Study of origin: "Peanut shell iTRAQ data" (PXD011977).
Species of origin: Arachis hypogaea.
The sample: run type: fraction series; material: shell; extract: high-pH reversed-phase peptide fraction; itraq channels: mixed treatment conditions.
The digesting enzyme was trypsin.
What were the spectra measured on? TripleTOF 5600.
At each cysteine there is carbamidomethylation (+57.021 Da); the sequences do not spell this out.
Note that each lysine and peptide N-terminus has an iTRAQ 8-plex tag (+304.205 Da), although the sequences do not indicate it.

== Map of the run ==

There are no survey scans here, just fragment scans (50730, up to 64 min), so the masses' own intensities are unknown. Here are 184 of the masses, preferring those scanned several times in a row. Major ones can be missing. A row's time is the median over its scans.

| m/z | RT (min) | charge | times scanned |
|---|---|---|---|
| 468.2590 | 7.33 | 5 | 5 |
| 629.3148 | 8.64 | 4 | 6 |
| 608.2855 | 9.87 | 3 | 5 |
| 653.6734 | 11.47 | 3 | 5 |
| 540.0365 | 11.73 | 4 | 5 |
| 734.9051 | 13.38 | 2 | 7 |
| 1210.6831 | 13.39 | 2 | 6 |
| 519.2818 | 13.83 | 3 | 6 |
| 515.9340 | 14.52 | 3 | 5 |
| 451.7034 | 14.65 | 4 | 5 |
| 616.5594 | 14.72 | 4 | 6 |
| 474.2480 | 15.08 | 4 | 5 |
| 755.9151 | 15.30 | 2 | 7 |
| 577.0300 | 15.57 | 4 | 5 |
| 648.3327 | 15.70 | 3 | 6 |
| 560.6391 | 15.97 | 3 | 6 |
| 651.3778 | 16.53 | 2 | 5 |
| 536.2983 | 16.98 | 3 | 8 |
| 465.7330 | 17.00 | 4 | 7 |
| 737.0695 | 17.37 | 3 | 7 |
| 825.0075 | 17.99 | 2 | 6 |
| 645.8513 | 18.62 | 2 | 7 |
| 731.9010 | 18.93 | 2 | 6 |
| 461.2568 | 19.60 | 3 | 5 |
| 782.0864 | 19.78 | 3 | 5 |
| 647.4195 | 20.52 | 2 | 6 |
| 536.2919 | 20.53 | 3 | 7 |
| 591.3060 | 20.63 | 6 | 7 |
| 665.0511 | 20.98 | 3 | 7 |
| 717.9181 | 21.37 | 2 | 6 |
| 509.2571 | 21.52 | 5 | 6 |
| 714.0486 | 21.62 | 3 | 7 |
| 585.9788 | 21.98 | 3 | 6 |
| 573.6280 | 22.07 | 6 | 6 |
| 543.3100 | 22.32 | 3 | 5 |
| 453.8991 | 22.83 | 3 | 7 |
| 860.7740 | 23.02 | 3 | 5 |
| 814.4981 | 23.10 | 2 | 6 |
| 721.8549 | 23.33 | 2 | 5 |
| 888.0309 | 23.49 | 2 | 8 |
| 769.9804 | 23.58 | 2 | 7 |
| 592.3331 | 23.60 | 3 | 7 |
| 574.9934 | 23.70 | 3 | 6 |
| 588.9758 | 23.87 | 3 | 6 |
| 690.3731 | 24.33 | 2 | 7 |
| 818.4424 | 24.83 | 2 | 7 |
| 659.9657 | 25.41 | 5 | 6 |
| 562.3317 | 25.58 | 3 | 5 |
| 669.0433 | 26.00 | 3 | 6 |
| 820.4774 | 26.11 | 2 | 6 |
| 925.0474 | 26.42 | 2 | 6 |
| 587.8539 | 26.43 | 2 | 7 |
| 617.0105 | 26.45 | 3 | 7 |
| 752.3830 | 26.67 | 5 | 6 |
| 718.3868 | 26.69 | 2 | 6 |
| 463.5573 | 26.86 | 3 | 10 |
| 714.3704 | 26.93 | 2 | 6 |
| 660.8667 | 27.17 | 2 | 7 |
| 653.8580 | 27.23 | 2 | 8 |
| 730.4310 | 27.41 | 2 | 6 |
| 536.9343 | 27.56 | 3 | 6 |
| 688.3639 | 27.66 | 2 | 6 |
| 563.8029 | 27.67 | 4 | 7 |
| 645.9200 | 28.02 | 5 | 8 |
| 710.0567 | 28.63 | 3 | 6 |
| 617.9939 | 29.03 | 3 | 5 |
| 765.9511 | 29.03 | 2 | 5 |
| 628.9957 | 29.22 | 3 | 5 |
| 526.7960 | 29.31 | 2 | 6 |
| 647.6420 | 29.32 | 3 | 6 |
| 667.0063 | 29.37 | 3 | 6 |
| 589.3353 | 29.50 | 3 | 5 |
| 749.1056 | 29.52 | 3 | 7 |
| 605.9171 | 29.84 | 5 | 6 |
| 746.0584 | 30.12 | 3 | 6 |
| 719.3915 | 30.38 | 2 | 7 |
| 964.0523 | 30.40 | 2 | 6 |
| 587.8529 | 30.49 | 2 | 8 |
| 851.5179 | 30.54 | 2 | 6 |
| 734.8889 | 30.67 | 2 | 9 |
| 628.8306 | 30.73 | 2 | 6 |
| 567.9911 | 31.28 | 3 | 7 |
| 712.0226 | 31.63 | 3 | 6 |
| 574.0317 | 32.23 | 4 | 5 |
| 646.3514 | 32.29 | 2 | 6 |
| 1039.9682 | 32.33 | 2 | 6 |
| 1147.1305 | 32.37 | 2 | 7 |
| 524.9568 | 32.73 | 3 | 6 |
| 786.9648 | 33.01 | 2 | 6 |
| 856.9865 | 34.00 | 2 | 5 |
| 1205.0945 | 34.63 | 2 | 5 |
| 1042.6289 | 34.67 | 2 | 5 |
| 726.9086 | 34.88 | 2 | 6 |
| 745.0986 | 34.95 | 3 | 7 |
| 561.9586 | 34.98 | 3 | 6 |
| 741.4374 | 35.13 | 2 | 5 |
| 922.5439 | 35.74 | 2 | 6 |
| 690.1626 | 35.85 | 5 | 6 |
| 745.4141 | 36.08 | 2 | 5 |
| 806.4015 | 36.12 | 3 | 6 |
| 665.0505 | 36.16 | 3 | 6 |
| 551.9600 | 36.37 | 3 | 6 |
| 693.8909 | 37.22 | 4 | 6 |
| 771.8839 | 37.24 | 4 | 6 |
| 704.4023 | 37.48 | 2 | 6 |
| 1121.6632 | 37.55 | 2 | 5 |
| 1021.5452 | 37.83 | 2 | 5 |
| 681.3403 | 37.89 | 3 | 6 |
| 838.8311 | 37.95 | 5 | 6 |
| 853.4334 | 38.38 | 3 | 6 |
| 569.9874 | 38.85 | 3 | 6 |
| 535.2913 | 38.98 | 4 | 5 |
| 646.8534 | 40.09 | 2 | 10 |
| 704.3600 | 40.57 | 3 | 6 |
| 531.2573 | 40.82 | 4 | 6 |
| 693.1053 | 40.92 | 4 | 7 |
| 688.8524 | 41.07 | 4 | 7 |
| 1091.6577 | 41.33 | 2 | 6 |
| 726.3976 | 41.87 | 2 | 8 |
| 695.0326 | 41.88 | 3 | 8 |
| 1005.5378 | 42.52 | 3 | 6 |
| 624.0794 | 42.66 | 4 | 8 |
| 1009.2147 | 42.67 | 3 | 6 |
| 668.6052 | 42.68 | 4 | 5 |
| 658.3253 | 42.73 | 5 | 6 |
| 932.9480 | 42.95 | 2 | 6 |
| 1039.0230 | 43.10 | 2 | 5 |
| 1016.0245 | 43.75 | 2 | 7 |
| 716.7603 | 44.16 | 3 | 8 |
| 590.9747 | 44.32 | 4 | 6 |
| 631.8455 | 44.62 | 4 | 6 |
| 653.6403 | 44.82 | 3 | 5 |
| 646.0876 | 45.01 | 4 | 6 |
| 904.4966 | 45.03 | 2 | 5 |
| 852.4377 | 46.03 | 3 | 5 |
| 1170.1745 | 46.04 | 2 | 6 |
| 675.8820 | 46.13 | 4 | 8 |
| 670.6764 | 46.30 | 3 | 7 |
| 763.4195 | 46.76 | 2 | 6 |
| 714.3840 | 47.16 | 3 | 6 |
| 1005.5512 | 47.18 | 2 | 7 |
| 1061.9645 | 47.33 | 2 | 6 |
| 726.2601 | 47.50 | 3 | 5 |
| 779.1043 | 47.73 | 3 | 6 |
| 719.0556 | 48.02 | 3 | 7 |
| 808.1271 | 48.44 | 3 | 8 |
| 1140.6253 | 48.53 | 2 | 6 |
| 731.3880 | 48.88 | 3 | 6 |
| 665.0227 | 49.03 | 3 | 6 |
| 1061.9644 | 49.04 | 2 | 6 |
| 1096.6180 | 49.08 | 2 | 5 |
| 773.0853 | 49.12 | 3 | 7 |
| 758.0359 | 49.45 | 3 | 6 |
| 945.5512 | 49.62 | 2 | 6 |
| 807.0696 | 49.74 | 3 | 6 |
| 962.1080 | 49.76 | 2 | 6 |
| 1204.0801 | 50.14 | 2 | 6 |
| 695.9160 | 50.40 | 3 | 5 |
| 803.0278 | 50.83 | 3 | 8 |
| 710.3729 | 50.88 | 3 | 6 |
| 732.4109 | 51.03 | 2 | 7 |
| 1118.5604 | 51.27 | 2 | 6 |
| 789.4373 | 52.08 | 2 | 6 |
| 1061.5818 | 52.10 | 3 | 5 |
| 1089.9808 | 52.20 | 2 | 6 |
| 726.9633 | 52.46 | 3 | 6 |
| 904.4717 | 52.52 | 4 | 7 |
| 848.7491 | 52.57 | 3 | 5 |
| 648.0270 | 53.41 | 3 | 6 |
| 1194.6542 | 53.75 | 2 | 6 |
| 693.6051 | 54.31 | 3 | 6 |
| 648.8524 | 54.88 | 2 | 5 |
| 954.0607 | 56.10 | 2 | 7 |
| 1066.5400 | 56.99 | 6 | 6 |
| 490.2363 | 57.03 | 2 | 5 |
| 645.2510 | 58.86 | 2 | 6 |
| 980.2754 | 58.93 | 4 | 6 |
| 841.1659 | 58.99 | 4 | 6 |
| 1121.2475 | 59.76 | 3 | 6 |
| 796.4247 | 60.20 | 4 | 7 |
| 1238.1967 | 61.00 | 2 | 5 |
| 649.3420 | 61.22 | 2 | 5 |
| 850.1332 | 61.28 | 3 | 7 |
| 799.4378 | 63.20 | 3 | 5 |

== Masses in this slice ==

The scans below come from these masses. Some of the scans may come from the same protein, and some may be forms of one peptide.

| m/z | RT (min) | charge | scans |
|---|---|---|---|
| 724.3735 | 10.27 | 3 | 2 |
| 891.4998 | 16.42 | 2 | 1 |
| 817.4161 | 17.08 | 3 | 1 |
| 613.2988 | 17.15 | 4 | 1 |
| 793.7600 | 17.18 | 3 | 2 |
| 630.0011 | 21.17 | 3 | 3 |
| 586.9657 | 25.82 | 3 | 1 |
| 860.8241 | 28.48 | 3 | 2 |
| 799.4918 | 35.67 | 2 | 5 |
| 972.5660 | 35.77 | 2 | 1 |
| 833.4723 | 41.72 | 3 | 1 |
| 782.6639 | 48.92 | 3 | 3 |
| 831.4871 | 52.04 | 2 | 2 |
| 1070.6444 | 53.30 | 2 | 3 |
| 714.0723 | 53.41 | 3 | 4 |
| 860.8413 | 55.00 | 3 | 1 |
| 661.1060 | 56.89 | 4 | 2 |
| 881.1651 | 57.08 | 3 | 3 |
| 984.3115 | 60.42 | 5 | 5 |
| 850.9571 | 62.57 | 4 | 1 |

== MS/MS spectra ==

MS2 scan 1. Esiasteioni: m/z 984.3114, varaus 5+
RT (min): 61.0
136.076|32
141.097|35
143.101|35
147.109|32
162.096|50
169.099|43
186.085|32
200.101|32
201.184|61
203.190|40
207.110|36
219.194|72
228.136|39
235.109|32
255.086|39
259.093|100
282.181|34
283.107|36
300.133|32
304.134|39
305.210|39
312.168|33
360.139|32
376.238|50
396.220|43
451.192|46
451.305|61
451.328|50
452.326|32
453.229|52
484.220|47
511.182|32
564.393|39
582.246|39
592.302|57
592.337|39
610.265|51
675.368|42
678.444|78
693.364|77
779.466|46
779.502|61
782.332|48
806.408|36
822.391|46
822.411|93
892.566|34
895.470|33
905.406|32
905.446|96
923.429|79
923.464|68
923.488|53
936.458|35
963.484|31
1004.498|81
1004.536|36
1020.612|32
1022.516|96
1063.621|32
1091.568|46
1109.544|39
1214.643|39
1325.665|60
Peptide: no peptide assigned

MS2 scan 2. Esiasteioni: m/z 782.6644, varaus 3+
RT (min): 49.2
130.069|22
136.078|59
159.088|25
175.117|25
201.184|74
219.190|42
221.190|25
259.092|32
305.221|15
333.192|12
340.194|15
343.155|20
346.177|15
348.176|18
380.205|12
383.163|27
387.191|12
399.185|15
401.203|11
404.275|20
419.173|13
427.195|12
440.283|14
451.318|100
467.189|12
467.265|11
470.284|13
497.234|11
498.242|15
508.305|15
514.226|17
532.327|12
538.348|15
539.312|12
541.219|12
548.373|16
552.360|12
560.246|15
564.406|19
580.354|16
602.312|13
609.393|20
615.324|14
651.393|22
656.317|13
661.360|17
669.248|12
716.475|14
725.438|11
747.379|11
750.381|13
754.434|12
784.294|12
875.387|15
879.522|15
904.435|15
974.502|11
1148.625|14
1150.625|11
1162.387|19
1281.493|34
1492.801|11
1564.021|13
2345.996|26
Peptide: unknown

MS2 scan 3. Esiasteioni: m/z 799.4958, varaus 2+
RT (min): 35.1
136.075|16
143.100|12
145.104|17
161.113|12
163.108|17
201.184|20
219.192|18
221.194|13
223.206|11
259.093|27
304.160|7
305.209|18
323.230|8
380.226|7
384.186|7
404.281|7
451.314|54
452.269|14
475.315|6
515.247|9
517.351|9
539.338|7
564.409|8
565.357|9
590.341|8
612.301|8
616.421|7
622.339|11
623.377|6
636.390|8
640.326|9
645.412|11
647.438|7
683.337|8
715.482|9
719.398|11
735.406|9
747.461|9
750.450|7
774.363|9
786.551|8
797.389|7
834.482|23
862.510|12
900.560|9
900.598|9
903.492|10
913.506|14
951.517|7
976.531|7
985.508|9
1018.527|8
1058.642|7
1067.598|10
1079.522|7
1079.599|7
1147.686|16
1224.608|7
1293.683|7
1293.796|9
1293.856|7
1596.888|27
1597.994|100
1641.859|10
Peptide: SETLVSLLK (secure, 99%)
Peak assignments: y1 = 451.31; y2 = 564.41; b3 = 622.34; b4 = 735.41; b5 = 834.48; b8 = 1147.69; b6-H2O = 903.49; precursor = 1597.99; intact tag = 305.21

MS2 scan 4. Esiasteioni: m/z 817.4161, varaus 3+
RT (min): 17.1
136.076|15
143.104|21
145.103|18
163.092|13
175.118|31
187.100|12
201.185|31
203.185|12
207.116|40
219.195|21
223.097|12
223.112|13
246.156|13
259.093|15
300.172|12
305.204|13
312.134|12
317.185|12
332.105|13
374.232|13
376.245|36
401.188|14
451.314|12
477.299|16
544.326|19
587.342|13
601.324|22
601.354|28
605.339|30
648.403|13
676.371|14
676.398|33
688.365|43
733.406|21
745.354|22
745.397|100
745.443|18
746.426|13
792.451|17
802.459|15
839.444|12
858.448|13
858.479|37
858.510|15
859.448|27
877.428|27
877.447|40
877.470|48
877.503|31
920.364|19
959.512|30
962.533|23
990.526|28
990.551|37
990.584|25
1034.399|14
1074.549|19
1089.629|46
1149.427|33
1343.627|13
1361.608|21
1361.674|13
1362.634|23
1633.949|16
Peptide: ATQAGSGLVGDDDTLGSGGAVAAR (secure, 99%)
Peak assignments: y1 = 175.12; y2 = 246.16; y6 = 544.33; y7 = 601.35; y8 = 688.37; y9 = 745.40; y10 = 858.48; y11 = 959.51; y12 = 1074.55; y15 = 1361.61; b1 = 376.25; b2 = 477.30; b4 = 676.40; b5 = 733.41; b7 = 877.47; b8 = 990.55; b9 = 1089.63; y3-NH3 = 300.17; y15-H2O = 1343.63; b3-H2O = 587.34; b7-H2O = 859.45

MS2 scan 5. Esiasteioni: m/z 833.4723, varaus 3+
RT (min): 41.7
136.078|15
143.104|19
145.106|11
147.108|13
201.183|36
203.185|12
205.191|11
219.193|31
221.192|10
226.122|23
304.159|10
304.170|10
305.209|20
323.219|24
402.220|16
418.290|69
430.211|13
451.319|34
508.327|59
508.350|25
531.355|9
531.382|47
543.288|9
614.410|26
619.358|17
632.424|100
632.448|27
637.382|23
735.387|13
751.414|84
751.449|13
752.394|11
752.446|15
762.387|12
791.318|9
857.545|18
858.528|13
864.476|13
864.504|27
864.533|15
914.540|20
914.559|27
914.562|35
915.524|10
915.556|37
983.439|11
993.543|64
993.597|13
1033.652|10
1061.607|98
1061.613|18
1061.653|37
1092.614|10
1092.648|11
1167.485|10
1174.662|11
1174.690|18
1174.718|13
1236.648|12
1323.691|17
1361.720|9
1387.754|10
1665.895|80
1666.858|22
Peptide: ILTPQGFISGSVEINEGK as its M+1 isotope (probable, 90%)
Peak assignments: y1 = 451.32; y2 = 508.33; y3 = 637.38; y4 = 751.41; y5 = 864.50; y6 = 993.54; y7 = 1092.61; y9 = 1236.65; y10 = 1323.69; b1 = 418.29; b2 = 531.38; b3 = 632.42; b5 = 857.55; b6 = 914.56; b7 = 1061.61; b8 = 1174.72; y3-H2O = 619.36; b3-H2O = 614.41; b11-H2O = 1387.75; PQGFI internal = 543.29; intact tag = 305.21

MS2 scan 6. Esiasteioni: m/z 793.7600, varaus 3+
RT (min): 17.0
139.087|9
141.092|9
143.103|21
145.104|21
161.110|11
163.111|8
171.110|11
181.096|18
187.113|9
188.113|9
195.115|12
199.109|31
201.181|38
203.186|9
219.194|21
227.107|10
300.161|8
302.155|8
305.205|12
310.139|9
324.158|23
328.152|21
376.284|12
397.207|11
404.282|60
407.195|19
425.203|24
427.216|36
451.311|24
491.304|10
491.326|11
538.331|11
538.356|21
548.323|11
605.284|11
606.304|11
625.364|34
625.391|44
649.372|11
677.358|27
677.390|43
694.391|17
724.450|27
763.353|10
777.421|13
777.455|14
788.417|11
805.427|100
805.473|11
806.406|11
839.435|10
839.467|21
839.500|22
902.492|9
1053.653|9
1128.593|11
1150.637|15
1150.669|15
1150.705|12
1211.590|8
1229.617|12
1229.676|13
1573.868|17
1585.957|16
Peptide: VSGEQPPETPTIDVSSK (secure, 99%)
Peak assignments: y1 = 451.31; y2 = 538.36; y3 = 625.39; y4 = 724.45; y5 = 839.47; y8 = 1150.67; b1 = 404.28; b2 = 491.30; b4 = 677.39; b5 = 805.43; b6 = 902.49; b8 = 1128.59; b9 = 1229.62; b5-NH3 = 788.42; a1 = 376.28; PET-H2O internal = 310.14; PPE internal = 324.16; PET internal = 328.15; PPET internal = 425.20

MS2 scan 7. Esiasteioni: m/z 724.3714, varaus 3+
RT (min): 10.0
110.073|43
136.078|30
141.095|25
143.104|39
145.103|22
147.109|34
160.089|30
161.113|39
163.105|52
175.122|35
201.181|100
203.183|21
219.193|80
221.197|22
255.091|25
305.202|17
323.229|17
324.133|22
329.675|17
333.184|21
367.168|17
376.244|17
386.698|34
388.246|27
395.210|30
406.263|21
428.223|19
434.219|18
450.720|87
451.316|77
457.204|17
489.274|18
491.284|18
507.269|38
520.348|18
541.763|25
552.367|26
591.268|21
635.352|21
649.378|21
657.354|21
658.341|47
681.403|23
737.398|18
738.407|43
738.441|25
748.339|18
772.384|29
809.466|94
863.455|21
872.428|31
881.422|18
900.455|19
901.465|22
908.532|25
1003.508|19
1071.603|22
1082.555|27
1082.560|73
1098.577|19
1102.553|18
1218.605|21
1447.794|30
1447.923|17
Peptide: THDNQLSYVAGETK (secure, 99%)
Peak assignments: y1 = 451.32; y2 = 552.37; y3 = 681.40; y4 = 738.44; y5 = 809.47; y6 = 908.53; y7 = 1071.60; b1 = 406.26; b3 = 658.34; b3++ = 329.68; b4 = 772.38; b4++ = 386.70; b5 = 900.46; b5++ = 450.72; b6++ = 507.27; b7-H2O = 1082.56; H immonium = 110.07; Y immonium = 136.08

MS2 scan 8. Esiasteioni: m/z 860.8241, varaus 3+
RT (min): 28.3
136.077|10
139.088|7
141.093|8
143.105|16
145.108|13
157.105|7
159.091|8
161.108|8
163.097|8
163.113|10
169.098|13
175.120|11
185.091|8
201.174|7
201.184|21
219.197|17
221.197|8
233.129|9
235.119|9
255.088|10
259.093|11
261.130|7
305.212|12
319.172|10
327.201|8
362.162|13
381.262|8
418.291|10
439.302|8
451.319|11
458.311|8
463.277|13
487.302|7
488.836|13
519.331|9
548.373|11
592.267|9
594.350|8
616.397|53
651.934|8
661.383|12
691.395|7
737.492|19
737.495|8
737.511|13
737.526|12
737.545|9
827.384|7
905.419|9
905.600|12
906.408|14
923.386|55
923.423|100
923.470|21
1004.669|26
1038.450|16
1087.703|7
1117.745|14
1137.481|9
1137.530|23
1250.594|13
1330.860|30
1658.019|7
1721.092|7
Peptide: KPAVINVIVDPYAGSESGR (secure, 99%)
Peak assignments: y1 = 175.12; y3 = 319.17; y6 = 592.27; y9 = 923.42; y10 = 1038.45; y11 = 1137.53; y12 = 1250.59; b1 = 737.51; b3 = 905.60; b4 = 1004.67; b5 = 1117.75; b6++ = 616.40; b7 = 1330.86; b10 = 1658.02; y9-H2O = 905.42; y9-NH3 = 906.41; PA internal = 169.10; VIN internal = 327.20; Y immonium = 136.08; intact tag = 305.21

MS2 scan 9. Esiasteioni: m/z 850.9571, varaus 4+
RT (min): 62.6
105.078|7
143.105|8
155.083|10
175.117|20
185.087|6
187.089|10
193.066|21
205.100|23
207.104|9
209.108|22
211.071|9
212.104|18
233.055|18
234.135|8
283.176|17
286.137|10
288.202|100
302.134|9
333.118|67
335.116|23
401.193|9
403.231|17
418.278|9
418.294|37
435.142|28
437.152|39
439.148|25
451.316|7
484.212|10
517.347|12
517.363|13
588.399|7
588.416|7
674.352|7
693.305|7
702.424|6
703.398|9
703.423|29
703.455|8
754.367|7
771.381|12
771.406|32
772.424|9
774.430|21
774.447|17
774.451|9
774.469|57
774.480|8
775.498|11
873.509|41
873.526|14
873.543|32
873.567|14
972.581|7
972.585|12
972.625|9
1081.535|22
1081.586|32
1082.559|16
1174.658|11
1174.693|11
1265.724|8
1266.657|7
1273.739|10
Peptide: IVADAVVSDVADTTFDLVALPGGVPGVDN[+0.9840]LR (probable, 90%)
Peak assignments: y1 = 175.12; y2 = 288.20; y3 = 403.23; y6 = 674.35; y7 = 771.41; b1 = 418.29; b2 = 517.36; b3 = 588.40; b4 = 703.42; b5 = 774.47; b6 = 873.53; b7 = 972.59; b9 = 1174.66; b10 = 1273.74; y7-NH3 = 754.37; PGG internal = 212.10; VAD internal = 286.14; VSD internal = 302.13

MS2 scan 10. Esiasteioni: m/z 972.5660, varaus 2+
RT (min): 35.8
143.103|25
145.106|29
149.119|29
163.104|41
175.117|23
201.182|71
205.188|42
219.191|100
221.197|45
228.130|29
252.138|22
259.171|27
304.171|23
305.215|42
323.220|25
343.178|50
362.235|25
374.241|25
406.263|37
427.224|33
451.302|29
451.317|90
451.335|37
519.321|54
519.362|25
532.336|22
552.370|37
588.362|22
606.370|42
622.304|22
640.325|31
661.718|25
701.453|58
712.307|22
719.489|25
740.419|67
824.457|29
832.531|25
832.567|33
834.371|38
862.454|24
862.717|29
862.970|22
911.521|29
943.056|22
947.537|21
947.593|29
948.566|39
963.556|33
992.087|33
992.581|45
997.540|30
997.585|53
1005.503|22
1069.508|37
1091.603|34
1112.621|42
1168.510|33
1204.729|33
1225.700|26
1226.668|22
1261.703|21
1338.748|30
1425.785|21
Peptide: TLSIIDSGIGMTK (secure, 99%)
Peak assignments: y1 = 451.32; y2 = 552.37; y4 = 740.42; y7 = 997.59; y9 = 1225.70; y10 = 1338.75; y11 = 1425.79; b1 = 406.26; b3 = 606.37; b5 = 832.53; b9 = 1204.73; b3-H2O = 588.36; b4-H2O = 701.45; precursor-H2O++ = 963.56

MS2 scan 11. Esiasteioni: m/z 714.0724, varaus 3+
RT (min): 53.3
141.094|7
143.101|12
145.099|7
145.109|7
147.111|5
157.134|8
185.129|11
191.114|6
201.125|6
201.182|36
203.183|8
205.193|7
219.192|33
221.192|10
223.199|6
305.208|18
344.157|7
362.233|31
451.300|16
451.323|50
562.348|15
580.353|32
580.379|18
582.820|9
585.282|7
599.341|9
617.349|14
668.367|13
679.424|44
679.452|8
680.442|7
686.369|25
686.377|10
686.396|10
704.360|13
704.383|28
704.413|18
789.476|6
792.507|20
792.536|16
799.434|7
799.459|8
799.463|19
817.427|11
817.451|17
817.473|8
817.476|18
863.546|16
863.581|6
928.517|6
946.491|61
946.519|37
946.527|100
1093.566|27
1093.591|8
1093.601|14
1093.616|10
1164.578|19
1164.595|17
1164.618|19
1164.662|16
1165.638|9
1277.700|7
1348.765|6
Peptide: GPGTSIEFALAIVEK (secure, 99%)
Peak assignments: y1 = 451.32; y2 = 580.35; y3 = 679.42; y4 = 792.51; y5 = 863.55; b1 = 362.23; b4 = 617.35; b5 = 704.38; b6 = 817.47; b7 = 946.52; b8 = 1093.59; b9 = 1164.62; b10 = 1277.70; b11 = 1348.77; y2-H2O = 562.35; b4-H2O = 599.34; b5-H2O = 686.38; b6-H2O = 799.46; b7-H2O = 928.52; a6 = 789.48; PGTSIE internal = 585.28

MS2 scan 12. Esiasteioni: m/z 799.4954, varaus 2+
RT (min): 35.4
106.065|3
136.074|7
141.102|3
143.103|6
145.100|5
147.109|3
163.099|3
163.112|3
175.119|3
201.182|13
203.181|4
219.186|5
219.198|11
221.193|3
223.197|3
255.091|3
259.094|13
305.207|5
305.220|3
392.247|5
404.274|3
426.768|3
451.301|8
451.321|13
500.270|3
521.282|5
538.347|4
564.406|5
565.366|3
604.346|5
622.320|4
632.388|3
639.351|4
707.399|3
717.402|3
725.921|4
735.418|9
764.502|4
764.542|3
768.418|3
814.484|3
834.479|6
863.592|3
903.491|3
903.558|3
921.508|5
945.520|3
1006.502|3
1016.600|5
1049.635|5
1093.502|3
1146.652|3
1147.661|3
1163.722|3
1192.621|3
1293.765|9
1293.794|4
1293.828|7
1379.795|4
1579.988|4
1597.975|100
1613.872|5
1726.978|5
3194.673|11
The same precursor as scan 3 and at about the same time. Shared peaks include scan 3's b4, b5, y1 and y2.
Peptide: SETLVSLLK (secure, 99%)
Peak assignments: y1 = 451.32; y2 = 564.41; y5 = 863.59; b1 = 392.25; b2 = 521.28; b4 = 735.42; b5 = 834.48; b6 = 921.51; b4-H2O = 717.40; b6-H2O = 903.49; b7-H2O = 1016.60

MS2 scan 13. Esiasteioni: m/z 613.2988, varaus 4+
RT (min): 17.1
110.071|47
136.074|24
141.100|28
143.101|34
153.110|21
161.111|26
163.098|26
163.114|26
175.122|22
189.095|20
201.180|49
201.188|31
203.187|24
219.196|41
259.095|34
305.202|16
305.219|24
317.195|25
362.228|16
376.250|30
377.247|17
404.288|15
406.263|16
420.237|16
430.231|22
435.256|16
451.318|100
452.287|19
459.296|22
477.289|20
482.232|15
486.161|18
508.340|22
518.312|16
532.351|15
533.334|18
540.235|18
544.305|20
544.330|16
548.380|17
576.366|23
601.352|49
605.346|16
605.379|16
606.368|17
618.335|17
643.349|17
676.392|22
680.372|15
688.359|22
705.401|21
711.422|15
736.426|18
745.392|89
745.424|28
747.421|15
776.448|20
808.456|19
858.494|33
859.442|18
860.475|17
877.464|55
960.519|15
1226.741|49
The same neutral mass as scan 4, at another charge and at about the same time. Recurring here: that scan's b2, b4, b7, y1, y6, y7, y9 and y10.
Peptide: ATQAGSGLVGDDDTLGSGGAVAAR (probable, 90%)
Peak assignments: y1 = 175.12; y3 = 317.20; y6 = 544.33; y7 = 601.35; y9 = 745.39; y10 = 858.49; b1 = 376.25; b2 = 477.29; b3 = 605.35; b4 = 676.39; b7 = 877.46; b7-H2O = 859.44

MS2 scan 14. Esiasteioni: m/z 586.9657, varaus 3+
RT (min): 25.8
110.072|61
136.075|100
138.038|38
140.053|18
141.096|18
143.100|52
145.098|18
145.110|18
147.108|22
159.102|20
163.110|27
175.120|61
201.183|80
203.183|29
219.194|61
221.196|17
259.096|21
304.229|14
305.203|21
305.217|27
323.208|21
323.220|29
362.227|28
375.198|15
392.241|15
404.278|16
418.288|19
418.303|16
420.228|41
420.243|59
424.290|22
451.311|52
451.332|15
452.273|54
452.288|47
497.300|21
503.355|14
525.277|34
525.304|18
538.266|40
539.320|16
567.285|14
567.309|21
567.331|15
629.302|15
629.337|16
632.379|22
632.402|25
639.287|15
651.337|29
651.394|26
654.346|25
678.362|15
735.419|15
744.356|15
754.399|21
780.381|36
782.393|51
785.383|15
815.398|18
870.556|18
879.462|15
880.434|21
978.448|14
Peptide: FPEN[+0.9840]SVELYAER (probable, 85%); else FPENSVELYAER as its M+1 isotope (outside chance, 10%)
A deamidated peptide is hard to tell from a heavier isotope of the unmodified one.
Peak assignments, assuming the first: y1 = 175.12; y3 = 375.20; y4 = 538.27; y5 = 651.34; y6 = 780.38; y7 = 879.46; b1 = 452.29; b5 = 880.43; a1 = 424.29; Y immonium = 136.08

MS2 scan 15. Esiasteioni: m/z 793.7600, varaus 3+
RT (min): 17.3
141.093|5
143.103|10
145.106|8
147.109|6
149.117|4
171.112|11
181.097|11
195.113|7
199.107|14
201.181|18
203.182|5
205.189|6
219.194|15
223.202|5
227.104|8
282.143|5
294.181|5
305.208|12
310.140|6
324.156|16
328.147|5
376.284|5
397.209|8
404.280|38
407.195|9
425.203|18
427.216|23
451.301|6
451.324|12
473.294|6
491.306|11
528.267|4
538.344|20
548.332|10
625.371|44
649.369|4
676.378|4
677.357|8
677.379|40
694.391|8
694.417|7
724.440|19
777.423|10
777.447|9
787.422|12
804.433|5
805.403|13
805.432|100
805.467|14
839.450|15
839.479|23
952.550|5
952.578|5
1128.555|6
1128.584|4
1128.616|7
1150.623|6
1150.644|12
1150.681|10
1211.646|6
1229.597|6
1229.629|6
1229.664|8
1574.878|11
The same precursor as scan 6 and at about the same time. Recurring here: scan 6's b4, b5, b8, b9, y2, y4, y5 and y8.
Peptide: VSGEQPPETPTIDVSSK (secure, 99%)
Peak assignments: y1 = 451.32; y2 = 538.34; y3 = 625.37; y4 = 724.44; y5 = 839.48; y6 = 952.55; y8 = 1150.64; y12 = 1574.88; b1 = 404.28; b2 = 491.31; b3 = 548.33; b4 = 677.38; b5 = 805.43; b8 = 1128.58; b9 = 1229.63; b2-H2O = 473.29; b5-H2O = 787.42; a1 = 376.28; TP-CO internal = 171.11; TP-H2O internal = 181.10; PP internal = 195.11; TP internal = 199.11; PE internal = 227.10; PET-H2O internal = 310.14; PPE internal = 324.16; PET internal = 328.15; PPET internal = 425.20; PTID internal = 427.22

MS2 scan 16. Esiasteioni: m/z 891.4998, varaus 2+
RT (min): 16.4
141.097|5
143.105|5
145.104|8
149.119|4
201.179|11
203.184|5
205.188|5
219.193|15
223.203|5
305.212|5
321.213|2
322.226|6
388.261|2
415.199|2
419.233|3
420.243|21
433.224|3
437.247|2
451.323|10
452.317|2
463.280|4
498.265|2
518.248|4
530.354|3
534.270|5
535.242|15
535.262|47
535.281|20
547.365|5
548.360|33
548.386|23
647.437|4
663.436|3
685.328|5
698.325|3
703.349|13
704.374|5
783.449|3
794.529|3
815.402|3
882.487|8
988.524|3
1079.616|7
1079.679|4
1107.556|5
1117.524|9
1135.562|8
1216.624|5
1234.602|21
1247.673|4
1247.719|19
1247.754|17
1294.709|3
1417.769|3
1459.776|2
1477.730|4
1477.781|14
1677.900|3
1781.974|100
Peptide: DDPAPTSFVPK (secure, 99%)
Peak assignments: y1 = 451.32; y2 = 548.36; y3 = 647.44; y7 = 1079.62; y9 = 1247.72; b1 = 420.24; b2 = 535.26; b4 = 703.35; b8 = 1135.56; b9 = 1234.60; y2-H2O = 530.35; b4-H2O = 685.33; b8-H2O = 1117.52; b9-H2O = 1216.62; a8 = 1107.56; precursor-H2O++ = 882.49; precursor = 1781.97; intact tag = 305.21

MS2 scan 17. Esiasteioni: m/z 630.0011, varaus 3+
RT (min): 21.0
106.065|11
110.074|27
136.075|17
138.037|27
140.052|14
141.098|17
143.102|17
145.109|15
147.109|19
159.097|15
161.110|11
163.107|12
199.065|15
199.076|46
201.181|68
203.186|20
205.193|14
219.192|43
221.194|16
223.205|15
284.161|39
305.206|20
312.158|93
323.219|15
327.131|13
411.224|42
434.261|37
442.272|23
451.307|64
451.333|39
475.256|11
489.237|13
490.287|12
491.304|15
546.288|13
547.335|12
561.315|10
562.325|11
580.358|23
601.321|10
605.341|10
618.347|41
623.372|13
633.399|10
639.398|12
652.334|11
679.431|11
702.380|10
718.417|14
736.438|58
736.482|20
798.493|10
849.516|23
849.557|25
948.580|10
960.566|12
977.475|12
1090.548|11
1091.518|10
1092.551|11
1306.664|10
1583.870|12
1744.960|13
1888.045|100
Peptide: HLLEPDNLPWHGR (probable, 90%)
Peak assignments: y5 = 652.33; y9 = 1091.52; b1 = 442.27; y8-NH3 = 977.48; y8-NH3++ = 489.24; H immonium = 110.07

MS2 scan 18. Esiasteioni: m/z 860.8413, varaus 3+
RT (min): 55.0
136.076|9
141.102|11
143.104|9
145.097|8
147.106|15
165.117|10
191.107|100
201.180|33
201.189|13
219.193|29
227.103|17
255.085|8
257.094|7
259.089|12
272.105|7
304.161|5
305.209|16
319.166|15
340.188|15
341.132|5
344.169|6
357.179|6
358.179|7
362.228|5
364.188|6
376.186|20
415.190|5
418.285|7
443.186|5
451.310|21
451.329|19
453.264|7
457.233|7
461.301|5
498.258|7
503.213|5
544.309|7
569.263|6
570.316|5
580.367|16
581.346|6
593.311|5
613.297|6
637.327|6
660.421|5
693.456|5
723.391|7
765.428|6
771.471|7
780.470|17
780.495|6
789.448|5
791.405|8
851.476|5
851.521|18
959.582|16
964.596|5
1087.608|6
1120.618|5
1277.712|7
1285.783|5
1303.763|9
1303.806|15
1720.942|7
Peptide: no peptide assigned

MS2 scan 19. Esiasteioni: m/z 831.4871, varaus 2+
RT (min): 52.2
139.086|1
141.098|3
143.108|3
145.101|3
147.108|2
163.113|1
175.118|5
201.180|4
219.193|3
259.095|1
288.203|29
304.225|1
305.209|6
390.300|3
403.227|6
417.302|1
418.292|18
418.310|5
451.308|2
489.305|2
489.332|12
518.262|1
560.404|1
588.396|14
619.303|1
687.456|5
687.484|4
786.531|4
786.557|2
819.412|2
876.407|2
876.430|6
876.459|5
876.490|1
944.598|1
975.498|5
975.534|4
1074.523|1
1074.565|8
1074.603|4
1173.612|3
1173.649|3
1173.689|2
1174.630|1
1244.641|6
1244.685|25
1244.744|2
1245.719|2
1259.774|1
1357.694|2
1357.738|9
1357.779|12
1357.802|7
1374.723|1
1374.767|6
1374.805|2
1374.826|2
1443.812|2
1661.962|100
Peptide: IAVVVGTVTDDIR (secure, 99%)
Peak assignments: y1 = 175.12; y2 = 288.20; y3 = 403.23; y4 = 518.26; y5 = 619.30; y7 = 819.41; y8 = 876.43; y9 = 975.50; y10 = 1074.57; y11 = 1173.65; y12 = 1244.69; b1 = 418.29; b2 = 489.33; b3 = 588.40; b4 = 687.48; b5 = 786.53; b7 = 944.60; b10 = 1259.77; b11 = 1374.77; a1 = 390.30; a3 = 560.40; precursor = 1661.96; intact tag = 305.21

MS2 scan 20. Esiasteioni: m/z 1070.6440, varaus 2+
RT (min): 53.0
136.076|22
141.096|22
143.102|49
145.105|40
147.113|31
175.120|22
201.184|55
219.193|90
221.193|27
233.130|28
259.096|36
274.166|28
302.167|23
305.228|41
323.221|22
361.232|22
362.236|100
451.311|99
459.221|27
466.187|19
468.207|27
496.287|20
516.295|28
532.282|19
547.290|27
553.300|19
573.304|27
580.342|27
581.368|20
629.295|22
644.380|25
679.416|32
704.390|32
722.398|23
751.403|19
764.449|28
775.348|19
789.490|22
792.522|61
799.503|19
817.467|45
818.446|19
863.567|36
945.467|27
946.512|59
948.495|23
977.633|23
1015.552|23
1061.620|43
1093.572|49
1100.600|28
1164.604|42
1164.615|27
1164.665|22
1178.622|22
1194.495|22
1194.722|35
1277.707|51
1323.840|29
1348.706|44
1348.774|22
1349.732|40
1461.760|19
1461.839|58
The same neutral mass as scan 11, in a different charge state and at about the same time. The peaks in common include scan 11's b6, b7, b8, b9, b10, y1, y3 and y4.
Peptide: GPGTSIEFALAIVEK (secure, 99%)
Peak assignments: y1 = 451.31; y3 = 679.42; y4 = 792.52; y5 = 863.57; y8 = 1194.72; b1 = 362.24; b5 = 704.39; b6 = 817.47; b7 = 946.51; b8 = 1093.57; b9 = 1164.62; b10 = 1277.71; b12 = 1461.84; precursor-H2O++ = 1061.62

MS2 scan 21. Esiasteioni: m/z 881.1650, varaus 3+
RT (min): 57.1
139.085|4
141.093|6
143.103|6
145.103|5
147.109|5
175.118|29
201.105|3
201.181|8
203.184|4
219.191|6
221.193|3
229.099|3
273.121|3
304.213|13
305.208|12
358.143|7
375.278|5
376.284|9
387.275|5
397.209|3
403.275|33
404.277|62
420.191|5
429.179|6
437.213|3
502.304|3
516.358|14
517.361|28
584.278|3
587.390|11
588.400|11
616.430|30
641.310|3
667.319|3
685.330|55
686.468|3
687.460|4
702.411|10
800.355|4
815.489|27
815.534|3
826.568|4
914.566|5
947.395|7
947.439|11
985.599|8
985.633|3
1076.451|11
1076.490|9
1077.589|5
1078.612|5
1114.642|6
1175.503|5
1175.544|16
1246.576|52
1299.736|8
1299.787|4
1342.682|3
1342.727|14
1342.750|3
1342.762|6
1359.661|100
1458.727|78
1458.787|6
Peptide: VLVPIADGTEPMEAVITVDVLR (secure, 99%)
Peak assignments: y1 = 175.12; y3 = 387.28; y4 = 502.30; y6 = 702.41; y7 = 815.49; y8 = 914.57; y9 = 985.60; y10 = 1114.64; y12 = 1342.75; b1 = 404.28; b2 = 517.36; b3 = 616.43; b5 = 826.57; b10 = 1299.74; a1 = 376.28; EPM internal = 358.14; PIAD internal = 397.21; PMEA internal = 429.18
Another precursor seems to contribute: VIAVEFDTFFDR/2 at m/z 881.97, with y3 = 437.21; y4 = 584.28; b3 = 588.40; y5 = 685.33; y6 = 800.36

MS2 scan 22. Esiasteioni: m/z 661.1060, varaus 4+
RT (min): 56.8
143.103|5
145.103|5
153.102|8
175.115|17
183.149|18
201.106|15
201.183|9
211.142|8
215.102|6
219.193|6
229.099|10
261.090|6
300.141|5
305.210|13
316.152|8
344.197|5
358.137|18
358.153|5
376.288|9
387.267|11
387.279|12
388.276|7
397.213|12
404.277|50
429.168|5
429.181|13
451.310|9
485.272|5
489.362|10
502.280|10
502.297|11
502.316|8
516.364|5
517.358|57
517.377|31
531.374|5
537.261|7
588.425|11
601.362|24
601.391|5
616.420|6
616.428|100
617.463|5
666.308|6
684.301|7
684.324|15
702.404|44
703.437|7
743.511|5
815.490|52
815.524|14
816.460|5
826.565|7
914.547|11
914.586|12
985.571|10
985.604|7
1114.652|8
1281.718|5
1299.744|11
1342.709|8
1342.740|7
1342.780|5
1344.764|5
The same neutral mass as scan 21, in a different charge state and at about the same time. The peaks in common include scan 21's y3, y4, y6, y7, y8, y9, y10 and y12.
Peptide: VLVPIADGTEPMEAVITVDVLR (secure, 99%)
Peak assignments: y1 = 175.12; y3 = 387.27; y4 = 502.30; y5 = 601.36; y6 = 702.40; y7 = 815.49; y8 = 914.55; y9 = 985.60; y10 = 1114.65; y12 = 1342.74; b1 = 404.28; b2 = 517.36; b3 = 616.43; b5 = 826.57; b10 = 1299.74; y4-NH3 = 485.27; b10-H2O = 1281.72; a1 = 376.29; a2 = 489.36; a3 = 588.43; PI-CO internal = 183.15; PM-CO internal = 201.11; PI internal = 211.14; VD internal = 215.10; PM internal = 229.10; ME internal = 261.09; EPM internal = 358.14; intact tag = 305.21

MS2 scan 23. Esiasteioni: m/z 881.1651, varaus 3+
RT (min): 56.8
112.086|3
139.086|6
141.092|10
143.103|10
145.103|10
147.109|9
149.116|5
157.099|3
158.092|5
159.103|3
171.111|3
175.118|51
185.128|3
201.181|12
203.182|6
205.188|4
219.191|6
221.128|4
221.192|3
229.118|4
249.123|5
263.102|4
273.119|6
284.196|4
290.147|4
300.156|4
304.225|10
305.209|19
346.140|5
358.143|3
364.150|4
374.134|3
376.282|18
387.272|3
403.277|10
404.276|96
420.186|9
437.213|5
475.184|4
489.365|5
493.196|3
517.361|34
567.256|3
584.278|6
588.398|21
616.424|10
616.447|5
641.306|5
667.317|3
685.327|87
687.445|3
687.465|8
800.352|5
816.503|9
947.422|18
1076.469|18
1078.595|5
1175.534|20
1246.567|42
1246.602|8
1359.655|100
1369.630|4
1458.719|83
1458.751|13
Peptide: VLVPIADGTEPMEAVITVDVLR (uncertain, 45%)
Peak assignments: y1 = 175.12; y3 = 387.27; b1 = 404.28; b2 = 517.36; b3 = 616.42; y1-NH3 = 158.09; a1 = 376.28; a2 = 489.37; AVI internal = 284.20; EPM internal = 358.14; R-NH3 immonium = 112.09; intact tag = 305.21
Another precursor seems to contribute: VIAVEFDTFFDR/2 at m/z 881.97, with y3 = 437.21; y4 = 584.28; b3 = 588.40; y5 = 685.33; b4 = 687.47; y6 = 800.35; b5 = 816.50; y7 = 947.42; b7 = 1078.60; y9 = 1175.53; y10 = 1246.57; y11 = 1359.66

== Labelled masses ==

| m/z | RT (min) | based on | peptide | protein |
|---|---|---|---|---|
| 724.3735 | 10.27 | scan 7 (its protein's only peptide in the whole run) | THDNQLSYVAGETK | PB1 domain-containing protein (A0A444WXQ5) (rests on one peptide) |
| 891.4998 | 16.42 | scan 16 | DDPAPTSFVPK | 2-hydroxyacyl-CoA lyase (A0A444YYV3) |
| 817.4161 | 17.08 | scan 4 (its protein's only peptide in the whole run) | ATQAGSGLVGDDDTLGSGGAVAAR | Cleavage and polyadenylation specificity factor 160 kDa subunit (A0A444YY22) (rests on one peptide) |
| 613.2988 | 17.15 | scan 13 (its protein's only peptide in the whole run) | ATQAGSGLVGDDDTLGSGGAVAAR | Cleavage and polyadenylation specificity factor 160 kDa subunit (A0A444YY22) (rests on one peptide) |
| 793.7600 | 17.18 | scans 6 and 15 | VSGEQPPETPTIDVSSK | UDP-glucuronate decarboxylase (A0A445E4X9) |
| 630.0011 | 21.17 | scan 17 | HLLEPDNLPWHGR | UDP-glucuronate decarboxylase (A0A445E4X9) |
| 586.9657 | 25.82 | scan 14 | FPEN[+0.9840]SVELYAER | 40S ribosomal protein S3 (A0A0A6ZDX8) |
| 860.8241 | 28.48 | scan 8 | KPAVINVIVDPYAGSESGR | 2-hydroxyacyl-CoA lyase (A0A444YYV3) |
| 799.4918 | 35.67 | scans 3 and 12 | SETLVSLLK | DJ-1/PfpI domain-containing protein (A0A445CI93) |
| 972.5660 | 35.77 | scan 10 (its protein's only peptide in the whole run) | TLSIIDSGIGMTK | Heat shock protein (A0A6B9VEY1) (rests on one peptide) |
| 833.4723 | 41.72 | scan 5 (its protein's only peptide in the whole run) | ILTPQGFISGSVEINEGK as its M+1 isotope | allantoinase (A0A445BBF5) (rests on one peptide) |
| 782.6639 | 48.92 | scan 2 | unlabelled | - |
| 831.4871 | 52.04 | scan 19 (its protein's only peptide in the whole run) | IAVVVGTVTDDIR | Large ribosomal subunit protein uL15/eL18 domain-containing protein (A0A444YJV3) (rests on one peptide) |
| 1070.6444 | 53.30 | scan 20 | GPGTSIEFALAIVEK | DJ-1/PfpI domain-containing protein (A0A445CI93) |
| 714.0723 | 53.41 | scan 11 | GPGTSIEFALAIVEK | DJ-1/PfpI domain-containing protein (A0A445CI93) |
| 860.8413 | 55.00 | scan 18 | unlabelled | - |
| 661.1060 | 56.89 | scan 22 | VLVPIADGTEPMEAVITVDVLR | DJ-1/PfpI domain-containing protein (A0A445CI93) |
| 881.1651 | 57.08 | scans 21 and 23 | VLVPIADGTEPMEAVITVDVLR | DJ-1/PfpI domain-containing protein (A0A445CI93) |
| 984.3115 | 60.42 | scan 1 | unlabelled | - |
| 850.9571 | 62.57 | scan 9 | IVADAVVSDVADTTFDLVALPGGVPGVDN[+0.9840]LR | DJ-1/PfpI domain-containing protein (A0A445CI93) |

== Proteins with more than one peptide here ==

- Scans 3, 9, 11, 12, 20, 21 and 22: 4 peptides of DJ-1/PfpI domain-containing protein (Ahy_A07g037274, A0A445CI93). These scans cover residues 46-67, 92-122, 329-337 and 398-412 of its 431 residues. Scan 23 may belong here too.
- Scans 6, 15 and 17: 2 peptides of UDP-glucuronate decarboxylase (Ahy_A03g016988, A0A445E4X9). These scans cover residues 62-74 and 317-333 of its 394 residues.
- Scans 8 and 16: 2 peptides of 2-hydroxyacyl-CoA lyase (Ahy_B05g074426, A0A444YYV3). These scans cover residues 502-512 and 547-565 of its 570 residues.